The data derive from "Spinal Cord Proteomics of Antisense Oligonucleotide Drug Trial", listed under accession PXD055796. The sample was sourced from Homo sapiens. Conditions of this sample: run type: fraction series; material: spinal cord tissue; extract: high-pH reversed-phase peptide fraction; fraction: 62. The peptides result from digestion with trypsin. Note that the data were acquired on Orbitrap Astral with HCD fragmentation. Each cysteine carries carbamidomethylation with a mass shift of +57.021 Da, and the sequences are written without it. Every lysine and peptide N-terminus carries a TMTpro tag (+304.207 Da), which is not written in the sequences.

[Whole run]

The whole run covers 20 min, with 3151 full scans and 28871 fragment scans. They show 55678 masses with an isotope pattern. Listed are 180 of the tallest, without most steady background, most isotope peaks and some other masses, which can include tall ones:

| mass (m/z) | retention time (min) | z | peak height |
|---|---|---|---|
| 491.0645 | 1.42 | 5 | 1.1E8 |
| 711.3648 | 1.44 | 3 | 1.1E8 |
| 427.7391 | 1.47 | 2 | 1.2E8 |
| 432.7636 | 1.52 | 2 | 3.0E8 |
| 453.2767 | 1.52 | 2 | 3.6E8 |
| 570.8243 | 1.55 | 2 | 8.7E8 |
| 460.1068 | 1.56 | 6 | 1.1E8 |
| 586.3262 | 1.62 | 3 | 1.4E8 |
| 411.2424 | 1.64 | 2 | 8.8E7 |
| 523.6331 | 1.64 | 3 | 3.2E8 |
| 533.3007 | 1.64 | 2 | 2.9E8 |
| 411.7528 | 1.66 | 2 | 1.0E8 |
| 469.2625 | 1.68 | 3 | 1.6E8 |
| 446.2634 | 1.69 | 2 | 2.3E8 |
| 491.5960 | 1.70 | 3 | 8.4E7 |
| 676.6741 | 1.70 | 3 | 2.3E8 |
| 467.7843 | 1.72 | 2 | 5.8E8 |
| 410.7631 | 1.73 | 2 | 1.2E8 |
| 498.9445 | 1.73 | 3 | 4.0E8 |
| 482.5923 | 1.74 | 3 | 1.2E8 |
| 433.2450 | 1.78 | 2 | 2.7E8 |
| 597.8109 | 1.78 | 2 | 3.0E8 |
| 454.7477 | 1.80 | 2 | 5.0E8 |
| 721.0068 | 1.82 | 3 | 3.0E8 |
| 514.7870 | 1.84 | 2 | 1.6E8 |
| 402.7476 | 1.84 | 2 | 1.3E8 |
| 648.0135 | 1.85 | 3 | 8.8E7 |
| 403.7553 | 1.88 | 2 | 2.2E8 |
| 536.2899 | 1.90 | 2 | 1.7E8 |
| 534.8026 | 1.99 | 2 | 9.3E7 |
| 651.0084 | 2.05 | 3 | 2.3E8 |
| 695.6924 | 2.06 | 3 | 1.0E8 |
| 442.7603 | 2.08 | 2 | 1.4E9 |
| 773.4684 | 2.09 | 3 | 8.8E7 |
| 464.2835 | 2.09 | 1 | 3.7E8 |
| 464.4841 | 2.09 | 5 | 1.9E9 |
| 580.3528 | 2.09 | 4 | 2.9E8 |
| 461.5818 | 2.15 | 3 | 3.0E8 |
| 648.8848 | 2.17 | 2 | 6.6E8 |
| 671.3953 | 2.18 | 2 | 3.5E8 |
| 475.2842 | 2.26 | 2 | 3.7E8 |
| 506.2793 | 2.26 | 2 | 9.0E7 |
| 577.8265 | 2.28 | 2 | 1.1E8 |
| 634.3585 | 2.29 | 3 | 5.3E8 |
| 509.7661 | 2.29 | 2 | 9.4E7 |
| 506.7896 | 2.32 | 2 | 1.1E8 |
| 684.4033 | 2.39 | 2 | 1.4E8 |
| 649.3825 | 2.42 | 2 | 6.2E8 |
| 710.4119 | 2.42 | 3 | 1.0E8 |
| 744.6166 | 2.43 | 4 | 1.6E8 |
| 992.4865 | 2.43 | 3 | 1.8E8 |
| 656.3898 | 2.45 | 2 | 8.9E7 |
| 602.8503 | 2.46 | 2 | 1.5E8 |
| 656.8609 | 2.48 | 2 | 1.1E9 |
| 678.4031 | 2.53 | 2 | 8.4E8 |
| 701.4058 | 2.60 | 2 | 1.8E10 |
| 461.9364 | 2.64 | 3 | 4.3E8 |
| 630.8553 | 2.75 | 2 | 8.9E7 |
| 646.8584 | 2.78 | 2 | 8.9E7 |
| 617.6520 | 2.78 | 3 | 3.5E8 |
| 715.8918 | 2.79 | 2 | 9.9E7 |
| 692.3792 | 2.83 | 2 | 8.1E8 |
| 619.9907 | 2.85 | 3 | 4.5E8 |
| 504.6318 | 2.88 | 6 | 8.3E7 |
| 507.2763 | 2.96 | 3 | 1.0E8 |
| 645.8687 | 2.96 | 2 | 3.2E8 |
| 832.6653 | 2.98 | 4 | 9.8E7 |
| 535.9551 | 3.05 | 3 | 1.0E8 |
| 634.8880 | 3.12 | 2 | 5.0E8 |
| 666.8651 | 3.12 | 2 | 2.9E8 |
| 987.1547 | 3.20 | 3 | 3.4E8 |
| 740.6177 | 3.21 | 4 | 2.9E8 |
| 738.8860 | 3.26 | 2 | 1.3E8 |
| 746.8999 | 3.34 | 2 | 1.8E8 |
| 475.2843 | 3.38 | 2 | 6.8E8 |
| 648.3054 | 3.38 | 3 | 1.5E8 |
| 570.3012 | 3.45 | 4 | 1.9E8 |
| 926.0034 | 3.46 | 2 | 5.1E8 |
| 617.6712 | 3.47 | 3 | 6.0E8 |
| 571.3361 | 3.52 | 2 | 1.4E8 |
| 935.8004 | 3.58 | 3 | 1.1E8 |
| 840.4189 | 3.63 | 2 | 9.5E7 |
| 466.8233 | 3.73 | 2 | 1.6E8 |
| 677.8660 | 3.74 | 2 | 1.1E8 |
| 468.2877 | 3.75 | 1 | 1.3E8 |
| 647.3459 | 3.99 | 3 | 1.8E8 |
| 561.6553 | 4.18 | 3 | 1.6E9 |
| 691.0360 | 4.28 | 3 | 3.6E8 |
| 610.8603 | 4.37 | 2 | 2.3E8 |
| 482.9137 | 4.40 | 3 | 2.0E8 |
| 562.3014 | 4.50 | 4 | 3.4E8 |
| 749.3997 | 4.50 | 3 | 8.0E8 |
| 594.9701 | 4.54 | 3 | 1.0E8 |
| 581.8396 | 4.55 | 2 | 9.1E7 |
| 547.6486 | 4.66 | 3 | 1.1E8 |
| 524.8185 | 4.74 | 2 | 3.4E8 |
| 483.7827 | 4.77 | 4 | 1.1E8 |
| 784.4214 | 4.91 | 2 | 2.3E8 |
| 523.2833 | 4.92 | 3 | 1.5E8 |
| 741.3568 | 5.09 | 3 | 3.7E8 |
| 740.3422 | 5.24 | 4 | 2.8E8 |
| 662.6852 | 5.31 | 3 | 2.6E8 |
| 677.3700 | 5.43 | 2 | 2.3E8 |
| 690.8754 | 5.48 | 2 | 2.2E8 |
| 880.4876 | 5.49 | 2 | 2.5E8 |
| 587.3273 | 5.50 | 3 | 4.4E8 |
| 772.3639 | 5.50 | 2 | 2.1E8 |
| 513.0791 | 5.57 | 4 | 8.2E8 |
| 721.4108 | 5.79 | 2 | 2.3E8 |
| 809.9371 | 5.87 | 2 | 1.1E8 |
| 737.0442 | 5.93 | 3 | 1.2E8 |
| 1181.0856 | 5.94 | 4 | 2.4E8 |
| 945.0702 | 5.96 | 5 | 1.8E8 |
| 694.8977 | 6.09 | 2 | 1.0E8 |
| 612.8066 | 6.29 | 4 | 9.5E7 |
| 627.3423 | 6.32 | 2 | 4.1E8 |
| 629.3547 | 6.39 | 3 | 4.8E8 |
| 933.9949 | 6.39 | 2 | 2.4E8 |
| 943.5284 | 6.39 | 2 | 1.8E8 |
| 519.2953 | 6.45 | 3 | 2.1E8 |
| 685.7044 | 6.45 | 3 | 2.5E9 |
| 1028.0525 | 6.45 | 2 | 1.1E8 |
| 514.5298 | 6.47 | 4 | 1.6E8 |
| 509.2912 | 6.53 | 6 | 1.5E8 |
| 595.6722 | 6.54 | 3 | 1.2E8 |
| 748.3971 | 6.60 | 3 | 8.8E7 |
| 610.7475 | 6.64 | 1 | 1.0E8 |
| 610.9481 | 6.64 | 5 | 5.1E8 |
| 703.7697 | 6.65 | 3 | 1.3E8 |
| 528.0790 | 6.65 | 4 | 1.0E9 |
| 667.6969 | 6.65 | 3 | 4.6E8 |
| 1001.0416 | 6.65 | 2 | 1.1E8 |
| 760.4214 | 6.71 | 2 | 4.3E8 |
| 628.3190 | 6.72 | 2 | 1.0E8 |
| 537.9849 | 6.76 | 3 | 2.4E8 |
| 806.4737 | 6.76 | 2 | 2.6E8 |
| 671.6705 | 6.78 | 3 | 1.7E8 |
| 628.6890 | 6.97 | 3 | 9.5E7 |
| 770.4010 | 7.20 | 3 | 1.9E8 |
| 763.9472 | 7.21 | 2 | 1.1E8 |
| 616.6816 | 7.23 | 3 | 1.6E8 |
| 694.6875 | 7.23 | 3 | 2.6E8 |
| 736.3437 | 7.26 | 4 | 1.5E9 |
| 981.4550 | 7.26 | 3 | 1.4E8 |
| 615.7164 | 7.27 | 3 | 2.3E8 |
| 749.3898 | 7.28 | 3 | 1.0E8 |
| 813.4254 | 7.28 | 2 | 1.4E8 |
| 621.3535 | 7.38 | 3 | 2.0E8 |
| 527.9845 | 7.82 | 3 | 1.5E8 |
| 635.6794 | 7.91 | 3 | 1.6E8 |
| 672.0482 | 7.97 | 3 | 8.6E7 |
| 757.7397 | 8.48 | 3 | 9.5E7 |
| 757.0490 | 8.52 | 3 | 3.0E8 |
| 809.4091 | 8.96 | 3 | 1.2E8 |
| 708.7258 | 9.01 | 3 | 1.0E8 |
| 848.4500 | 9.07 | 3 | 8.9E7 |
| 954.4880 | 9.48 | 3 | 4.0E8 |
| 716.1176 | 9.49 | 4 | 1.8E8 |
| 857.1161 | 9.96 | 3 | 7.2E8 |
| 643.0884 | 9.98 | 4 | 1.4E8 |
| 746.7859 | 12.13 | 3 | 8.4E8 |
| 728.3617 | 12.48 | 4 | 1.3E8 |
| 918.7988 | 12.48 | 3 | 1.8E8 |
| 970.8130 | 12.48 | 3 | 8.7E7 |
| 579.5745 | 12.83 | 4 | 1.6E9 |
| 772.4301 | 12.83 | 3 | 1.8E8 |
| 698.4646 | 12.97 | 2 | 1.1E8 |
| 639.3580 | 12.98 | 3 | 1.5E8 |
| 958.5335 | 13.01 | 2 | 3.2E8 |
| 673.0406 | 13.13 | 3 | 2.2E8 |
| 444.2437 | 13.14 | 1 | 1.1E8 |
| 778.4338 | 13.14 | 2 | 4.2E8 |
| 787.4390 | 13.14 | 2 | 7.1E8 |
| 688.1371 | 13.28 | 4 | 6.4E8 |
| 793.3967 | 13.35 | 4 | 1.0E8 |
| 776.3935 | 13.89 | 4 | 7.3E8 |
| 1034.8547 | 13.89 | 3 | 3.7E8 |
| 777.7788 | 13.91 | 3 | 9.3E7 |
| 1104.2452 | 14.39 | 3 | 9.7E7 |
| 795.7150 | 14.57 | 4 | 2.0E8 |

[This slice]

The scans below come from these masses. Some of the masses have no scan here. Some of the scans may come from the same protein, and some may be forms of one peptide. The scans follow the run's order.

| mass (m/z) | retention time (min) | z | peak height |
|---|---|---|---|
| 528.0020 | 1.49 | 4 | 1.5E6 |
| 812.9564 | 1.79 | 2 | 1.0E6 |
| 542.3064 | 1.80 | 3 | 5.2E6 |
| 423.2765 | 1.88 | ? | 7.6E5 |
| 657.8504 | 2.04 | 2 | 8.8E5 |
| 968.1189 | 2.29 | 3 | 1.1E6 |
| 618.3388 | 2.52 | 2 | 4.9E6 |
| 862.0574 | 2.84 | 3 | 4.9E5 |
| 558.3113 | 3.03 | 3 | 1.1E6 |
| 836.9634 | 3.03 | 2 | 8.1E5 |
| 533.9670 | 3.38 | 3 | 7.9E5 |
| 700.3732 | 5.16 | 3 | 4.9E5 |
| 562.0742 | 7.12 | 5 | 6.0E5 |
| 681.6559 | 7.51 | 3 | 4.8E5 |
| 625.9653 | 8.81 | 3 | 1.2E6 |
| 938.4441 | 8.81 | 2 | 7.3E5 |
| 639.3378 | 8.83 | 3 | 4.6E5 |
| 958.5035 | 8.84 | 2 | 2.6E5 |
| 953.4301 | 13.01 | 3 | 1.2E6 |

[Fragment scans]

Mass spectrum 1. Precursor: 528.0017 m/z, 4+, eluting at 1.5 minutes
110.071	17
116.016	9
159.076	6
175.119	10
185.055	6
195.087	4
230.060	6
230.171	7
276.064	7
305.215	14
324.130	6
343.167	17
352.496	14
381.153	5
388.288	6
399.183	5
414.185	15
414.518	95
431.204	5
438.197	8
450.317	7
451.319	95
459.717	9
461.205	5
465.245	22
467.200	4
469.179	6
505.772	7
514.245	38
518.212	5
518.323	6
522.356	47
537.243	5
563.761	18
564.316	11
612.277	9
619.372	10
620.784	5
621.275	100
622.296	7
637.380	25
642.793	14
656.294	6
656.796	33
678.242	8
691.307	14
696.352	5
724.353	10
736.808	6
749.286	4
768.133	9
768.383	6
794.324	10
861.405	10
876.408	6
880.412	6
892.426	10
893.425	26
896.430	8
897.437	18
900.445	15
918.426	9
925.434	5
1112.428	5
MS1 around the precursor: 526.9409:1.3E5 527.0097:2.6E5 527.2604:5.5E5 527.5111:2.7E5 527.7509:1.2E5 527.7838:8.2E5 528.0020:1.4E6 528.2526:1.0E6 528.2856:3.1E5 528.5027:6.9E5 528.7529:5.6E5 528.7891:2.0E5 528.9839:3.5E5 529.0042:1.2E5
Best candidate: CVCHGHADACDAK 99%
Annotated peaks:
| m/z | ion |
|---|---|
| 110.07 | immonium H |
| 195.09 | int HG |
| 276.06 | int CD |
| 305.22 | intact tag |
| 324.13 | int HAD |
| 352.50 | b6+++ |
| 381.15 | int GHAD |
| 414.52 | b8+++ |
| 431.20 | b4++ |
| 438.20 | b9+++ |
| 451.32 | y1 |
| 459.72 | b5++ |
| 465.25 | b1 |
| 522.36 | y2 |
| 563.76 | b7++ |
| 564.32 | b2 |
| 612.28 | b8-H2O++ |
| 619.37 | y3-H2O |
| 621.28 | b8++ |
| 637.38 | y3 |
| 656.80 | b9++ |
| 696.35 | a3 |
| 724.35 | b3 |
| 736.81 | b10++ |
| 794.32 | b11++ |
| 861.41 | b4 |
| 918.43 | b5 |

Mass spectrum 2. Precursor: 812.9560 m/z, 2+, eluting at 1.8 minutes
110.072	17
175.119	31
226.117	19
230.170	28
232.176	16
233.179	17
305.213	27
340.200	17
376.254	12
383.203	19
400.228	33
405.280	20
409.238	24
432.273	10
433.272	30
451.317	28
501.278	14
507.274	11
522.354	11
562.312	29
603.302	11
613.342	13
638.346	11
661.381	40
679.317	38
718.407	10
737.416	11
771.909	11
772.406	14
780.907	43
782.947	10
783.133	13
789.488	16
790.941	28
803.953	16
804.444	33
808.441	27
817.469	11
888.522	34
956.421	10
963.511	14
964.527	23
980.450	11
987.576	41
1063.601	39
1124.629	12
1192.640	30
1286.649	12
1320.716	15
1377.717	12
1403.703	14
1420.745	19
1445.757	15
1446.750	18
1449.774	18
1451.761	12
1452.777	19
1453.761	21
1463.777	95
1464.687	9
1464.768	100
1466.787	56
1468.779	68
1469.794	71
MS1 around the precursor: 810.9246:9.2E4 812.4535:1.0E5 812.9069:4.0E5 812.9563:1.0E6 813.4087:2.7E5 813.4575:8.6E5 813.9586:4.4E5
Best candidate: QEVGVAVHTPQR 99%
Annotated peaks:
| m/z | ion |
|---|---|
| 110.07 | immonium H |
| 175.12 | y1 |
| 305.21 | intact tag |
| 383.20 | y3-NH3 |
| 400.23 | y3 |
| 405.28 | a1 |
| 433.27 | b1 |
| 501.28 | y4 |
| 562.31 | b2 |
| 613.34 | b9++ |
| 638.35 | y5 |
| 661.38 | b3 |
| 718.41 | b4 |
| 737.42 | y6 |
| 803.95 | precursor-H2O++ |
| 804.44 | precursor-NH3++ |
| 808.44 | y7 |
| 817.47 | b5 |
| 888.52 | b6 |
| 964.53 | y9 |
| 987.58 | b7 |
| 1063.60 | y10 |
| 1124.63 | b8 |
| 1192.64 | y11 |

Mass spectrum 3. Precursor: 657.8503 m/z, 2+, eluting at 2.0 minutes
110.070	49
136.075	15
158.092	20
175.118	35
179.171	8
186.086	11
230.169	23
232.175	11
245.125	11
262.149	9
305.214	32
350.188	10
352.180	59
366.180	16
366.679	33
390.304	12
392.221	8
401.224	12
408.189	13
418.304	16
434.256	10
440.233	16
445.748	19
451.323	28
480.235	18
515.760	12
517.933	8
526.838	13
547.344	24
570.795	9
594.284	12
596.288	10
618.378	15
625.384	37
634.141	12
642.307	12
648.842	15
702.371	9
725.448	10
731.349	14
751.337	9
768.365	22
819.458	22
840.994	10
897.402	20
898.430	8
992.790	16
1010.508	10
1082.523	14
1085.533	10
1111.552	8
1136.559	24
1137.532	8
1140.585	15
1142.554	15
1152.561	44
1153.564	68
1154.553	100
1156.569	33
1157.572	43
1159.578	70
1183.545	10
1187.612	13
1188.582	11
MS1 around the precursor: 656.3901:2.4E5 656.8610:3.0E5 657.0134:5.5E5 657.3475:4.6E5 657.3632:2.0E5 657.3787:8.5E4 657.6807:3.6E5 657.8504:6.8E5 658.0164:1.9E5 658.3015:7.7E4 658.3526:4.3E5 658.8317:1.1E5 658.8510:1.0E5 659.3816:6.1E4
Best candidate: IEASNAYSR 99%
Annotated peaks:
| m/z | ion |
|---|---|
| 136.08 | immonium Y |
| 158.09 | y1-NH3 |
| 175.12 | y1 |
| 245.13 | y2-NH3 |
| 262.15 | y2 |
| 305.21 | intact tag |
| 390.30 | a1 |
| 408.19 | y3-NH3 |
| 418.30 | b1 |
| 547.34 | b2 |
| 618.38 | b3 |
| 648.84 | precursor-H2O++ |
| 751.34 | y7-NH3 |
| 768.37 | y7 |
| 819.46 | b5 |
| 897.40 | y8 |
| 1140.59 | b8 |

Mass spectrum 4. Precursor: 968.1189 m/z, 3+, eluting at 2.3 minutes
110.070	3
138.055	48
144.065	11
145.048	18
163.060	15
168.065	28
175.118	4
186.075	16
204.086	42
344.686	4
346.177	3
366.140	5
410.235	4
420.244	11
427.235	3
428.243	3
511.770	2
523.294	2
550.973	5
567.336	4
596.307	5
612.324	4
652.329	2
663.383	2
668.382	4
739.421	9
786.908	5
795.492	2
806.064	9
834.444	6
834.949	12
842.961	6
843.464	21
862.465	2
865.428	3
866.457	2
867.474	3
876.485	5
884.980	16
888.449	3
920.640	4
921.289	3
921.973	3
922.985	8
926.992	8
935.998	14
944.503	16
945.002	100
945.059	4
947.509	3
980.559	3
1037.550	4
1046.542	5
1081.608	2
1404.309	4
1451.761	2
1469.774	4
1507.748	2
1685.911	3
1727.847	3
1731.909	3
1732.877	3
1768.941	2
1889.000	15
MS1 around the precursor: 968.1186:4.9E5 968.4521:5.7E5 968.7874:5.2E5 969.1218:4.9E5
Best candidate: DN[Glycan:HexNAc2Hex5]ATLQATLHAAR 90%
Annotated peaks:
| m/z | ion |
|---|---|
| 110.07 | immonium H |
| 138.06 | HexNAc fragment |
| 144.07 | HexNAc fragment |
| 168.07 | HexNAc-2H2O |
| 175.12 | y1 |
| 186.08 | HexNAc-H2O |
| 204.09 | HexNAc |
| 366.14 | HexHexNAc |
| 420.24 | b1 |
| 567.34 | y5 |
| 668.38 | y6 |
| 739.42 | y7 |
| 806.06 | Y4+++ |
| 843.46 | Y0++ |
| 867.47 | y8 |
| 945.00 | Y1++ |
| 947.51 | b6 |
| 980.56 | y9 |
| 1046.54 | Y2++ |
| 1081.61 | y10 |
| 1685.91 | Y0 |
| 1889.00 | Y1 |

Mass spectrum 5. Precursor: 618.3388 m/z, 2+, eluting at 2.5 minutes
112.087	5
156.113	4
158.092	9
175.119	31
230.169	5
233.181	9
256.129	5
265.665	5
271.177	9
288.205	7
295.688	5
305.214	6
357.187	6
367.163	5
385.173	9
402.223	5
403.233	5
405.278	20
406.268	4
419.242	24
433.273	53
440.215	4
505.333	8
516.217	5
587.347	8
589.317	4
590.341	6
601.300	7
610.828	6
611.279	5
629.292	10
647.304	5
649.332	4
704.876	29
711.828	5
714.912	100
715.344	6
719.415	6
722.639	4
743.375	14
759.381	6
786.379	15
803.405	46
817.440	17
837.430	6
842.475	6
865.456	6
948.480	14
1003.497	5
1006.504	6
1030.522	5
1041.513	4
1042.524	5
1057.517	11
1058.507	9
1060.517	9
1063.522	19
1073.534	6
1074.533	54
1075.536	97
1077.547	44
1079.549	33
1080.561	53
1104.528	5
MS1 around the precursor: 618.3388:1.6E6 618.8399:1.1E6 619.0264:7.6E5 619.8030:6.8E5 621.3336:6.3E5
Best candidate: QPGTEMLR 95%
Annotated peaks:
| m/z | ion |
|---|---|
| 112.09 | immonium R-NH3 |
| 158.09 | y1-NH3 |
| 175.12 | y1 |
| 256.13 | int PGT |
| 271.18 | y2-NH3 |
| 288.21 | y2 |
| 305.21 | intact tag |
| 385.17 | int PGTE |
| 402.22 | y3-NH3 |
| 405.28 | a1 |
| 419.24 | y3 |
| 433.27 | b1 |
| 587.35 | b3 |
| 629.29 | int PGTEML |
| 649.33 | y5 |
| 786.38 | y7-NH3 |
| 803.41 | y7 |
| 817.44 | b5 |
| 948.48 | b6 |

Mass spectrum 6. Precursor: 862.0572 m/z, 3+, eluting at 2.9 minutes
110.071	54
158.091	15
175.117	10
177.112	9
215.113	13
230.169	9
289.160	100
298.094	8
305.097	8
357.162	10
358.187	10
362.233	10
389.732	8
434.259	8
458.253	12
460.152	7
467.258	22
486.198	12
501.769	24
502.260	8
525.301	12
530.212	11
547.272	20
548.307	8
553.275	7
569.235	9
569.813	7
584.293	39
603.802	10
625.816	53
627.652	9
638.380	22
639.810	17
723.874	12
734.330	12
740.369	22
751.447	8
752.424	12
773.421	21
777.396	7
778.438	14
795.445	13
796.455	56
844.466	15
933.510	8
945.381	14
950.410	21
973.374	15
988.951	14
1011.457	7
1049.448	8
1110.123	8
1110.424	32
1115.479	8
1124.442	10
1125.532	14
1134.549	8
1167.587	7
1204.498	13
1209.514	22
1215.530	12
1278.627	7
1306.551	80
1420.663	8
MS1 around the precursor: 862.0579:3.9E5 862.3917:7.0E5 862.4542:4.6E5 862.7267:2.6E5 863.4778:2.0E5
Best candidate: GYIGTHCGQPVCESGCLN[Deamidated]GGR 98%
Annotated peaks:
| m/z | ion |
|---|---|
| 110.07 | immonium H |
| 158.09 | y1-NH3 |
| 175.12 | y1 |
| 215.11 | y2-NH3 |
| 289.16 | y3 |
| 298.09 | int HC |
| 362.23 | b1 |
| 458.25 | b6-H2O++ |
| 467.26 | b6++ |
| 486.20 | int PVCE |
| 525.30 | b2 |
| 547.27 | b7++ |
| 638.38 | b3 |
| 639.81 | b9++ |
| 734.33 | y7 |
| 778.44 | b5-H2O |
| 796.46 | b5 |
| 933.51 | b6 |
| 945.38 | y17++ |
| 950.41 | y9 |
| 1110.42 | y10 |
| 1209.51 | y11 |
| 1278.63 | b9 |
| 1306.55 | y12 |

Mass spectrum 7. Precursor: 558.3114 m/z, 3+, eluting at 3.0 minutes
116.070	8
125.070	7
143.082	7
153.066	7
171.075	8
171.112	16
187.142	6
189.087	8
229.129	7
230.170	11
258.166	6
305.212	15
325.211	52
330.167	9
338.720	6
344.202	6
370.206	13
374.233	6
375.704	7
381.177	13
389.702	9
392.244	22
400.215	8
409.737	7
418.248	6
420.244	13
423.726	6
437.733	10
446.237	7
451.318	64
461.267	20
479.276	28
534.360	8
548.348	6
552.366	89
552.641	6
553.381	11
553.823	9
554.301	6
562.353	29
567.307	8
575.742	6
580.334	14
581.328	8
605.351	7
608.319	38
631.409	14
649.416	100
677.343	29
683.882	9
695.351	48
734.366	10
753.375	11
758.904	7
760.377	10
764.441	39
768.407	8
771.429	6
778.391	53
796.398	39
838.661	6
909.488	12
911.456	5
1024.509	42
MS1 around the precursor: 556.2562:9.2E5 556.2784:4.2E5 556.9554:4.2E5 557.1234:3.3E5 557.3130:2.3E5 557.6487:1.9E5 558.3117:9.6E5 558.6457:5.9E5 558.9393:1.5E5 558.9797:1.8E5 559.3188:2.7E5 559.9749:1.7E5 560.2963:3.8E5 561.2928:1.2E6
Best candidate: SSESTLDPTK 99%
Annotated peaks:
| m/z | ion |
|---|---|
| 171.08 | int ST-H2O |
| 189.09 | int ST |
| 305.21 | intact tag |
| 325.21 | y3++ |
| 330.17 | int TLD |
| 392.24 | b1 |
| 451.32 | y1 |
| 461.27 | b2-H2O |
| 479.28 | b2 |
| 534.36 | y2-H2O |
| 552.37 | y2 |
| 552.64 | precursor-NH3+++ |
| 608.32 | b3 |
| 631.41 | y3-H2O |
| 649.42 | y3 |
| 677.34 | b4-H2O |
| 695.35 | b4 |
| 764.44 | y4 |
| 768.41 | a5 |
| 778.39 | b5-H2O |
| 796.40 | b5 |
| 909.49 | b6 |
| 1024.51 | b7 |

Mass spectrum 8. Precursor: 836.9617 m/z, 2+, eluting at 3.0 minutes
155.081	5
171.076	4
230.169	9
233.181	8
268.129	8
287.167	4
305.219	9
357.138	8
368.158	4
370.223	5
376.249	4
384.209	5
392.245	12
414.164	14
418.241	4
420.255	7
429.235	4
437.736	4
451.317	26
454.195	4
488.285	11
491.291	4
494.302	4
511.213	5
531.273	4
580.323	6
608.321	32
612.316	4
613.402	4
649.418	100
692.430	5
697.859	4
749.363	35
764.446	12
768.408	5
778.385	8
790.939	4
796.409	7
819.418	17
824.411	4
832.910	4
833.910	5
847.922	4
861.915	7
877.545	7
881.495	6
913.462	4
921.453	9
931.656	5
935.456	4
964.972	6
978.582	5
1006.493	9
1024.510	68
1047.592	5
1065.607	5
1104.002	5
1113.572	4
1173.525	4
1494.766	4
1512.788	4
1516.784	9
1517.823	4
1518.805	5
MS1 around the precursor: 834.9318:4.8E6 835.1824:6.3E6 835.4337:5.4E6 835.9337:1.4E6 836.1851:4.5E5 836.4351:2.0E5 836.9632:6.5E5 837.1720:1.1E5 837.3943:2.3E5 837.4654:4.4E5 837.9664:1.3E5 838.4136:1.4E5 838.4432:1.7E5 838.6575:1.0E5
The same neutral mass as scan 7, at another charge and at about the same time. Recurring here: scan 7's b1, b3, b5, b7, y1, y3 and y4.
Best candidate: SSESTLDPTK 99%
Annotated peaks:
| m/z | ion |
|---|---|
| 392.25 | b1 |
| 451.32 | y1 |
| 580.32 | a3 |
| 608.32 | b3 |
| 649.42 | y3 |
| 764.45 | y4 |
| 768.41 | a5 |
| 778.39 | b5-H2O |
| 796.41 | b5 |
| 978.58 | y6 |
| 1006.49 | b7-H2O |
| 1024.51 | b7 |
| 1047.59 | y7-H2O |
| 1065.61 | y7 |

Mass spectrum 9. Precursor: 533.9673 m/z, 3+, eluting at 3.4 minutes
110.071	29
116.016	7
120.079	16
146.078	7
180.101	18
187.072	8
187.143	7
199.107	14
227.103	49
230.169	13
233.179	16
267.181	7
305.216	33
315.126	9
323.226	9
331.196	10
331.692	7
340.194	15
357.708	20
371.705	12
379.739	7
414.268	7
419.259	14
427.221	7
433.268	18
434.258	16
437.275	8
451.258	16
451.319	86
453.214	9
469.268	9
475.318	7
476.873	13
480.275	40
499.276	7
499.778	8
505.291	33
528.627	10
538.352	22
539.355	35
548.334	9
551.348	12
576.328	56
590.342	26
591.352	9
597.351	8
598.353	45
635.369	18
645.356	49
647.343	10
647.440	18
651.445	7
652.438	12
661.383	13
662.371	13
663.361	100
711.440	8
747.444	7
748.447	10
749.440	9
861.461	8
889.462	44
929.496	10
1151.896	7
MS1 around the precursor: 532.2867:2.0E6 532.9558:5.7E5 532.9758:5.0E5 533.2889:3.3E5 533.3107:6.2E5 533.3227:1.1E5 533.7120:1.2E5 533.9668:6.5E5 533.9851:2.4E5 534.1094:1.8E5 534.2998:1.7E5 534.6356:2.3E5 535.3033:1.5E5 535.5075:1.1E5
Best candidate: EAASPELM[Oxidation]K 99%
Annotated peaks:
| m/z | ion |
|---|---|
| 434.26 | b1 |
| 451.32 | y1 |
| 469.27 | y5++ |
| 505.29 | b2 |
| 548.33 | a3 |
| 576.33 | b3 |
| 598.35 | y2 |
| 635.37 | a4 |
| 645.36 | b4-H2O |
| 647.44 | y3-CH4SO |
| 663.36 | b4 |
| 711.44 | y3 |
| 861.46 | a6 |
| 889.46 | b6 |

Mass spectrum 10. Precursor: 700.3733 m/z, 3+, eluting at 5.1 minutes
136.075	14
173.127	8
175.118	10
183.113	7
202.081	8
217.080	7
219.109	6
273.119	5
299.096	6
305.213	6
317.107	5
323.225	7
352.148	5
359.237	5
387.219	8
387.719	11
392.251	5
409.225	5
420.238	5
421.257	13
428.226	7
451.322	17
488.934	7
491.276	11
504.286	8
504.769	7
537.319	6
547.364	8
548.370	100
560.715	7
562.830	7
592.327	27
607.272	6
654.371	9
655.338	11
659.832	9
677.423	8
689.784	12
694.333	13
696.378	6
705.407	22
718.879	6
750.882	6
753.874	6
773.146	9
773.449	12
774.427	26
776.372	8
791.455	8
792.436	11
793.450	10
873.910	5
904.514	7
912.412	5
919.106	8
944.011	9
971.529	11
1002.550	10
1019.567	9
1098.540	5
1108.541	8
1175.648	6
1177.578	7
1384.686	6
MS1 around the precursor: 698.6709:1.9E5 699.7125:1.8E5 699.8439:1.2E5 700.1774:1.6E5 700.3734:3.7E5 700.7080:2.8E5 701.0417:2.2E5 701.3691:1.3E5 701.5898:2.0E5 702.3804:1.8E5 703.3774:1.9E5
Best candidate: N[Deamidated]ATLSLNSNDSEPK 99%
Annotated peaks:
| m/z | ion |
|---|---|
| 299.10 | int SND-H2O |
| 305.21 | intact tag |
| 317.11 | int SND |
| 392.25 | a1 |
| 420.24 | b1 |
| 451.32 | y1 |
| 491.28 | b2 |
| 548.37 | y2 |
| 592.33 | b3 |
| 677.42 | y3 |
| 705.41 | b4 |
| 774.43 | b5-H2O |
| 792.44 | b5 |
| 1002.55 | b7-NH3 |
| 1019.57 | b7 |
| 1177.58 | y8-NH3 |

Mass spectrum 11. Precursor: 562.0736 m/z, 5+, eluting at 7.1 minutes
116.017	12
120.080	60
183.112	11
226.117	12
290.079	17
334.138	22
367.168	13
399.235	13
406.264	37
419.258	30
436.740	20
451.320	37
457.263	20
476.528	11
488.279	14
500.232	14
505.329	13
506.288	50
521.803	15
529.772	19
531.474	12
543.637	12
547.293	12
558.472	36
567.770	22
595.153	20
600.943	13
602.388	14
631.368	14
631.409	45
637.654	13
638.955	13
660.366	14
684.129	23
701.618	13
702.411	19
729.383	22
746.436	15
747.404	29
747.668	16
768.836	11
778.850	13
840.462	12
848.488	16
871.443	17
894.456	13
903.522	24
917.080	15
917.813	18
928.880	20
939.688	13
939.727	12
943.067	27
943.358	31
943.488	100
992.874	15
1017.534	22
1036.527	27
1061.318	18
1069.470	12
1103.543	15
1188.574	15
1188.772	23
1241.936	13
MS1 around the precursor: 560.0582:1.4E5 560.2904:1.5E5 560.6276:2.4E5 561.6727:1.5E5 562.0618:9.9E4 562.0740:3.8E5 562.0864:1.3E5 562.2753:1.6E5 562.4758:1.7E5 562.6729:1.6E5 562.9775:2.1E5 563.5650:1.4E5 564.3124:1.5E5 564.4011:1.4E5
Best candidate: NSPGSFICECSSESTLDPT[Dehydrated]K 40%; or anything else 60%
Annotated peaks:
| m/z | ion |
|---|---|
| 120.08 | immonium F |
| 419.26 | b1 |
| 451.32 | y1 |
| 488.28 | b2-H2O |
| 506.29 | b2 |
| 558.47 | precursor-H2O^5 |
| 631.41 | y3 |
| 660.37 | b4 |
| 729.38 | b5-H2O |
| 746.44 | y4 |
| 747.40 | b5 |
| 894.46 | b6 |

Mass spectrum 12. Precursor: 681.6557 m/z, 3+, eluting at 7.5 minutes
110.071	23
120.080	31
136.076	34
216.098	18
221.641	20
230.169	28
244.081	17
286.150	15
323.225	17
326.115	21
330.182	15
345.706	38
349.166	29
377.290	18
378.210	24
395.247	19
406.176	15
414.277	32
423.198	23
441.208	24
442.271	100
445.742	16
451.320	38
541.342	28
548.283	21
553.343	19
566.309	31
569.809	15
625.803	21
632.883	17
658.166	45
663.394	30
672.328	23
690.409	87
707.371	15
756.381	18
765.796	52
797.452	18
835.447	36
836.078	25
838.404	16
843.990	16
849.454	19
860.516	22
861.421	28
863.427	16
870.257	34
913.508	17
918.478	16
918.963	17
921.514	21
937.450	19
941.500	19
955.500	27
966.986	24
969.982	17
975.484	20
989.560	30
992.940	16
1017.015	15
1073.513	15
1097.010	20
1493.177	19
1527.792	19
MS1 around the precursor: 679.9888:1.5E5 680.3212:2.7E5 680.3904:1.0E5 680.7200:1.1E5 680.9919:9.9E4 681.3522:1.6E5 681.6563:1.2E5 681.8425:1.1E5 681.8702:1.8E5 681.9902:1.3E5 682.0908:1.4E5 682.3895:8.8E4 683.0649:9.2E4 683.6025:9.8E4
Best candidate: GTLGGVAECQPGTGQCF 65%; or anything else 35%
Annotated peaks:
| m/z | ion |
|---|---|
| 120.08 | immonium F |
| 326.12 | y2 |
| 690.41 | b5 |
| 860.52 | b7 |
| 989.56 | b8 |

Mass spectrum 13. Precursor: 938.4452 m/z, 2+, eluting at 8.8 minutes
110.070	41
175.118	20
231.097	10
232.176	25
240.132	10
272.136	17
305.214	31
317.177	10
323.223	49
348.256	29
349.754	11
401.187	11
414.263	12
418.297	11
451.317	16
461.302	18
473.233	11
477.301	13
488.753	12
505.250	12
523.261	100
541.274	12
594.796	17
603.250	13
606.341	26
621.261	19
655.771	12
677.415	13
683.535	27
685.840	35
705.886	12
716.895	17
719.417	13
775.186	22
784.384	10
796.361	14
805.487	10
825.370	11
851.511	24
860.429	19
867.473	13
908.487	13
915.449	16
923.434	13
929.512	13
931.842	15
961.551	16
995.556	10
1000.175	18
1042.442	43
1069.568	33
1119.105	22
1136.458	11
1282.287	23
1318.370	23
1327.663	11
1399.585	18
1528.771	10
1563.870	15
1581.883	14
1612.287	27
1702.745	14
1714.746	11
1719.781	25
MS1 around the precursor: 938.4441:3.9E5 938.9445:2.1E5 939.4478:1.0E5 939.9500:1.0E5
Best candidate: ATEVEMSWDSFNR 90%
Annotated peaks:
| m/z | ion |
|---|---|
| 175.12 | y1 |
| 272.14 | y2-NH3 |
| 305.21 | intact tag |
| 348.26 | a1 |
| 477.30 | b2 |
| 505.25 | y4-H2O |
| 523.26 | y4 |
| 606.34 | b3 |
| 621.26 | y5-NH3 |
| 1042.44 | y8 |
| 1399.59 | y11 |

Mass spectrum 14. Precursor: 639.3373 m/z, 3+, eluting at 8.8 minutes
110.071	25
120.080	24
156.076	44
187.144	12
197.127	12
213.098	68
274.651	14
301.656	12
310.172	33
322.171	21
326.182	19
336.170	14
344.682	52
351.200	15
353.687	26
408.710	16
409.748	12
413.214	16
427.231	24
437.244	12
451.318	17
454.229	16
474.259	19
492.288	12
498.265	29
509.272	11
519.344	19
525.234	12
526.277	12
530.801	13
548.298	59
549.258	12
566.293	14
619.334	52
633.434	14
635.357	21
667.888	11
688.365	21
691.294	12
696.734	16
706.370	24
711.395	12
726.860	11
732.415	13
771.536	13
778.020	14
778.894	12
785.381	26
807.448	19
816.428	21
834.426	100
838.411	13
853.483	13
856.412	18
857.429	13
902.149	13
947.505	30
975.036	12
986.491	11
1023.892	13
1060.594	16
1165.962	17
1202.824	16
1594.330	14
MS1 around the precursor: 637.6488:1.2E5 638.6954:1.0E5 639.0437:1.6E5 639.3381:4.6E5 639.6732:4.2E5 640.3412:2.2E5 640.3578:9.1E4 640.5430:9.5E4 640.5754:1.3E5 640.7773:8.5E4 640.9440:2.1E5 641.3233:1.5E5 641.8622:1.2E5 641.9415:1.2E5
Best candidate: DQASQLLAGTEATLGH 99%
Annotated peaks:
| m/z | ion |
|---|---|
| 110.07 | immonium H |
| 156.08 | y1 |
| 213.10 | y2 |
| 326.18 | y3 |
| 427.23 | y4 |
| 498.27 | y5 |
| 548.30 | b2 |
| 619.33 | b3 |
| 688.37 | b4-H2O |
| 706.37 | b4 |
| 785.38 | y8 |
| 816.43 | b5-H2O |
| 834.43 | b5 |
| 838.41 | y9-H2O |
| 856.41 | y9 |
| 947.51 | b6 |
| 1060.59 | b7 |

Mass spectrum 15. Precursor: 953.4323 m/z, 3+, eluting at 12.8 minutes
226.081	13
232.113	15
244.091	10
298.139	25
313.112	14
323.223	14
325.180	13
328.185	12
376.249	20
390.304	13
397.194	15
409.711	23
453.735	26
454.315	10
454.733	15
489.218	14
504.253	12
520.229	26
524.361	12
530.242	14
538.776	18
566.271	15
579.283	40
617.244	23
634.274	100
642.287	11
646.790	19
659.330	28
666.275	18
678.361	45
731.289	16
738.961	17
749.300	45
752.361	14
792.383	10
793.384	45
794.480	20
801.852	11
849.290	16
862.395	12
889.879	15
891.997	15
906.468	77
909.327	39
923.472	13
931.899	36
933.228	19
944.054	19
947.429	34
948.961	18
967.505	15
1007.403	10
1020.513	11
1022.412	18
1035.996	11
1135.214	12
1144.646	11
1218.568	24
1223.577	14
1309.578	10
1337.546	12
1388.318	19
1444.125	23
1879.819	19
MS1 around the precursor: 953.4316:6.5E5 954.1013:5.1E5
Best candidate: NCVDINECVLN[Deamidated]SLLCDNGQCR 90%
Annotated peaks:
| m/z | ion |
|---|---|
| 226.08 | int NE-H2O |
| 244.09 | int NE |
| 328.19 | int VDI |
| 520.23 | y4 |
| 579.28 | b2 |
| 617.24 | y5-NH3 |
| 634.27 | y5 |
| 678.36 | b3 |
| 731.29 | y6-H2O |
| 749.30 | y6 |
| 793.38 | b4 |
| 906.47 | b5 |
| 909.33 | y7 |
| 947.43 | precursor-H2O+++ |
| 1020.51 | b6 |
| 1022.41 | y8 |
| 1309.58 | b8 |
| 1337.55 | y11 |

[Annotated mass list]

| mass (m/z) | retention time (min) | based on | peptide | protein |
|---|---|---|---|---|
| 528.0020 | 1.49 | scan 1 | CVCHGHADACDAK | LAMA5 |
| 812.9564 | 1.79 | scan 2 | QEVGVAVHTPQR | LAMA5 |
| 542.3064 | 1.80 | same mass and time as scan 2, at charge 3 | QEVGVAVHTPQR | LAMA5 |
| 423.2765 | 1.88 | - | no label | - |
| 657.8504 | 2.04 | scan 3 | IEASNAYSR | LAMA5 |
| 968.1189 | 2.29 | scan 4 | DN[Glycan:HexNAc2Hex5]ATLQATLHAAR | LAMA5 |
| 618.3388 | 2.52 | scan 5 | QPGTEMLR | LAMA5 |
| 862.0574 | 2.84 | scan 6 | GYIGTHCGQPVCESGCLN[Deamidated]GGR | FBN1 |
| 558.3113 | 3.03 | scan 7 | SSESTLDPTK | FBN1 |
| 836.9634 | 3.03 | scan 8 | SSESTLDPTK | FBN1 |
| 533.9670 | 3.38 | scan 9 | EAASPELM[Oxidation]K | AVIL |
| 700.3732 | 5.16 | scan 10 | N[Deamidated]ATLSLNSNDSEPK | AVIL |
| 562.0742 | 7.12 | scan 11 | NSPGSFICECSSESTLDPT[Dehydrated]K (only a guess) | FBN1, if the peptide is right |
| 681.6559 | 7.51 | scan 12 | GTLGGVAECQPGTGQCF (uncertain) | LAMA5, if the peptide is right |
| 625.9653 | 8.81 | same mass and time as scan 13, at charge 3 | ATEVEMSWDSFNR | AVIL |
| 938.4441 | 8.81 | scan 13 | ATEVEMSWDSFNR | AVIL |
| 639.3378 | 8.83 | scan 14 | DQASQLLAGTEATLGH | LAMA5 |
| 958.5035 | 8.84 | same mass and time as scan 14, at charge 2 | DQASQLLAGTEATLGH | LAMA5 |
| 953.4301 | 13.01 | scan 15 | NCVDINECVLN[Deamidated]SLLCDNGQCR | FBN1 |

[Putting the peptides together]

- Scans 1, 2, 3, 4, 5 and 14: 6 peptides of Laminin subunit alpha-5 (LAMA5, O15230). These scans cover residues 300-312, 1122-1133, 1668-1675, 2259-2274, 2422-2434 and 2519-2527 of its 3695 residues. Scan 12 may belong here too.
- Scans 6, 7, 8 and 15: 3 peptides of Fibrillin-1 (FBN1, P35555). These scans cover residues 139-159, 762-782 and 833-842 of its 2871 residues. Scan 11 may belong here too.
- Scans 9, 10 and 13: 3 peptides of Advillin (AVIL, O75366). These scans cover residues 147-159, 213-221 and 744-757 of its 819 residues.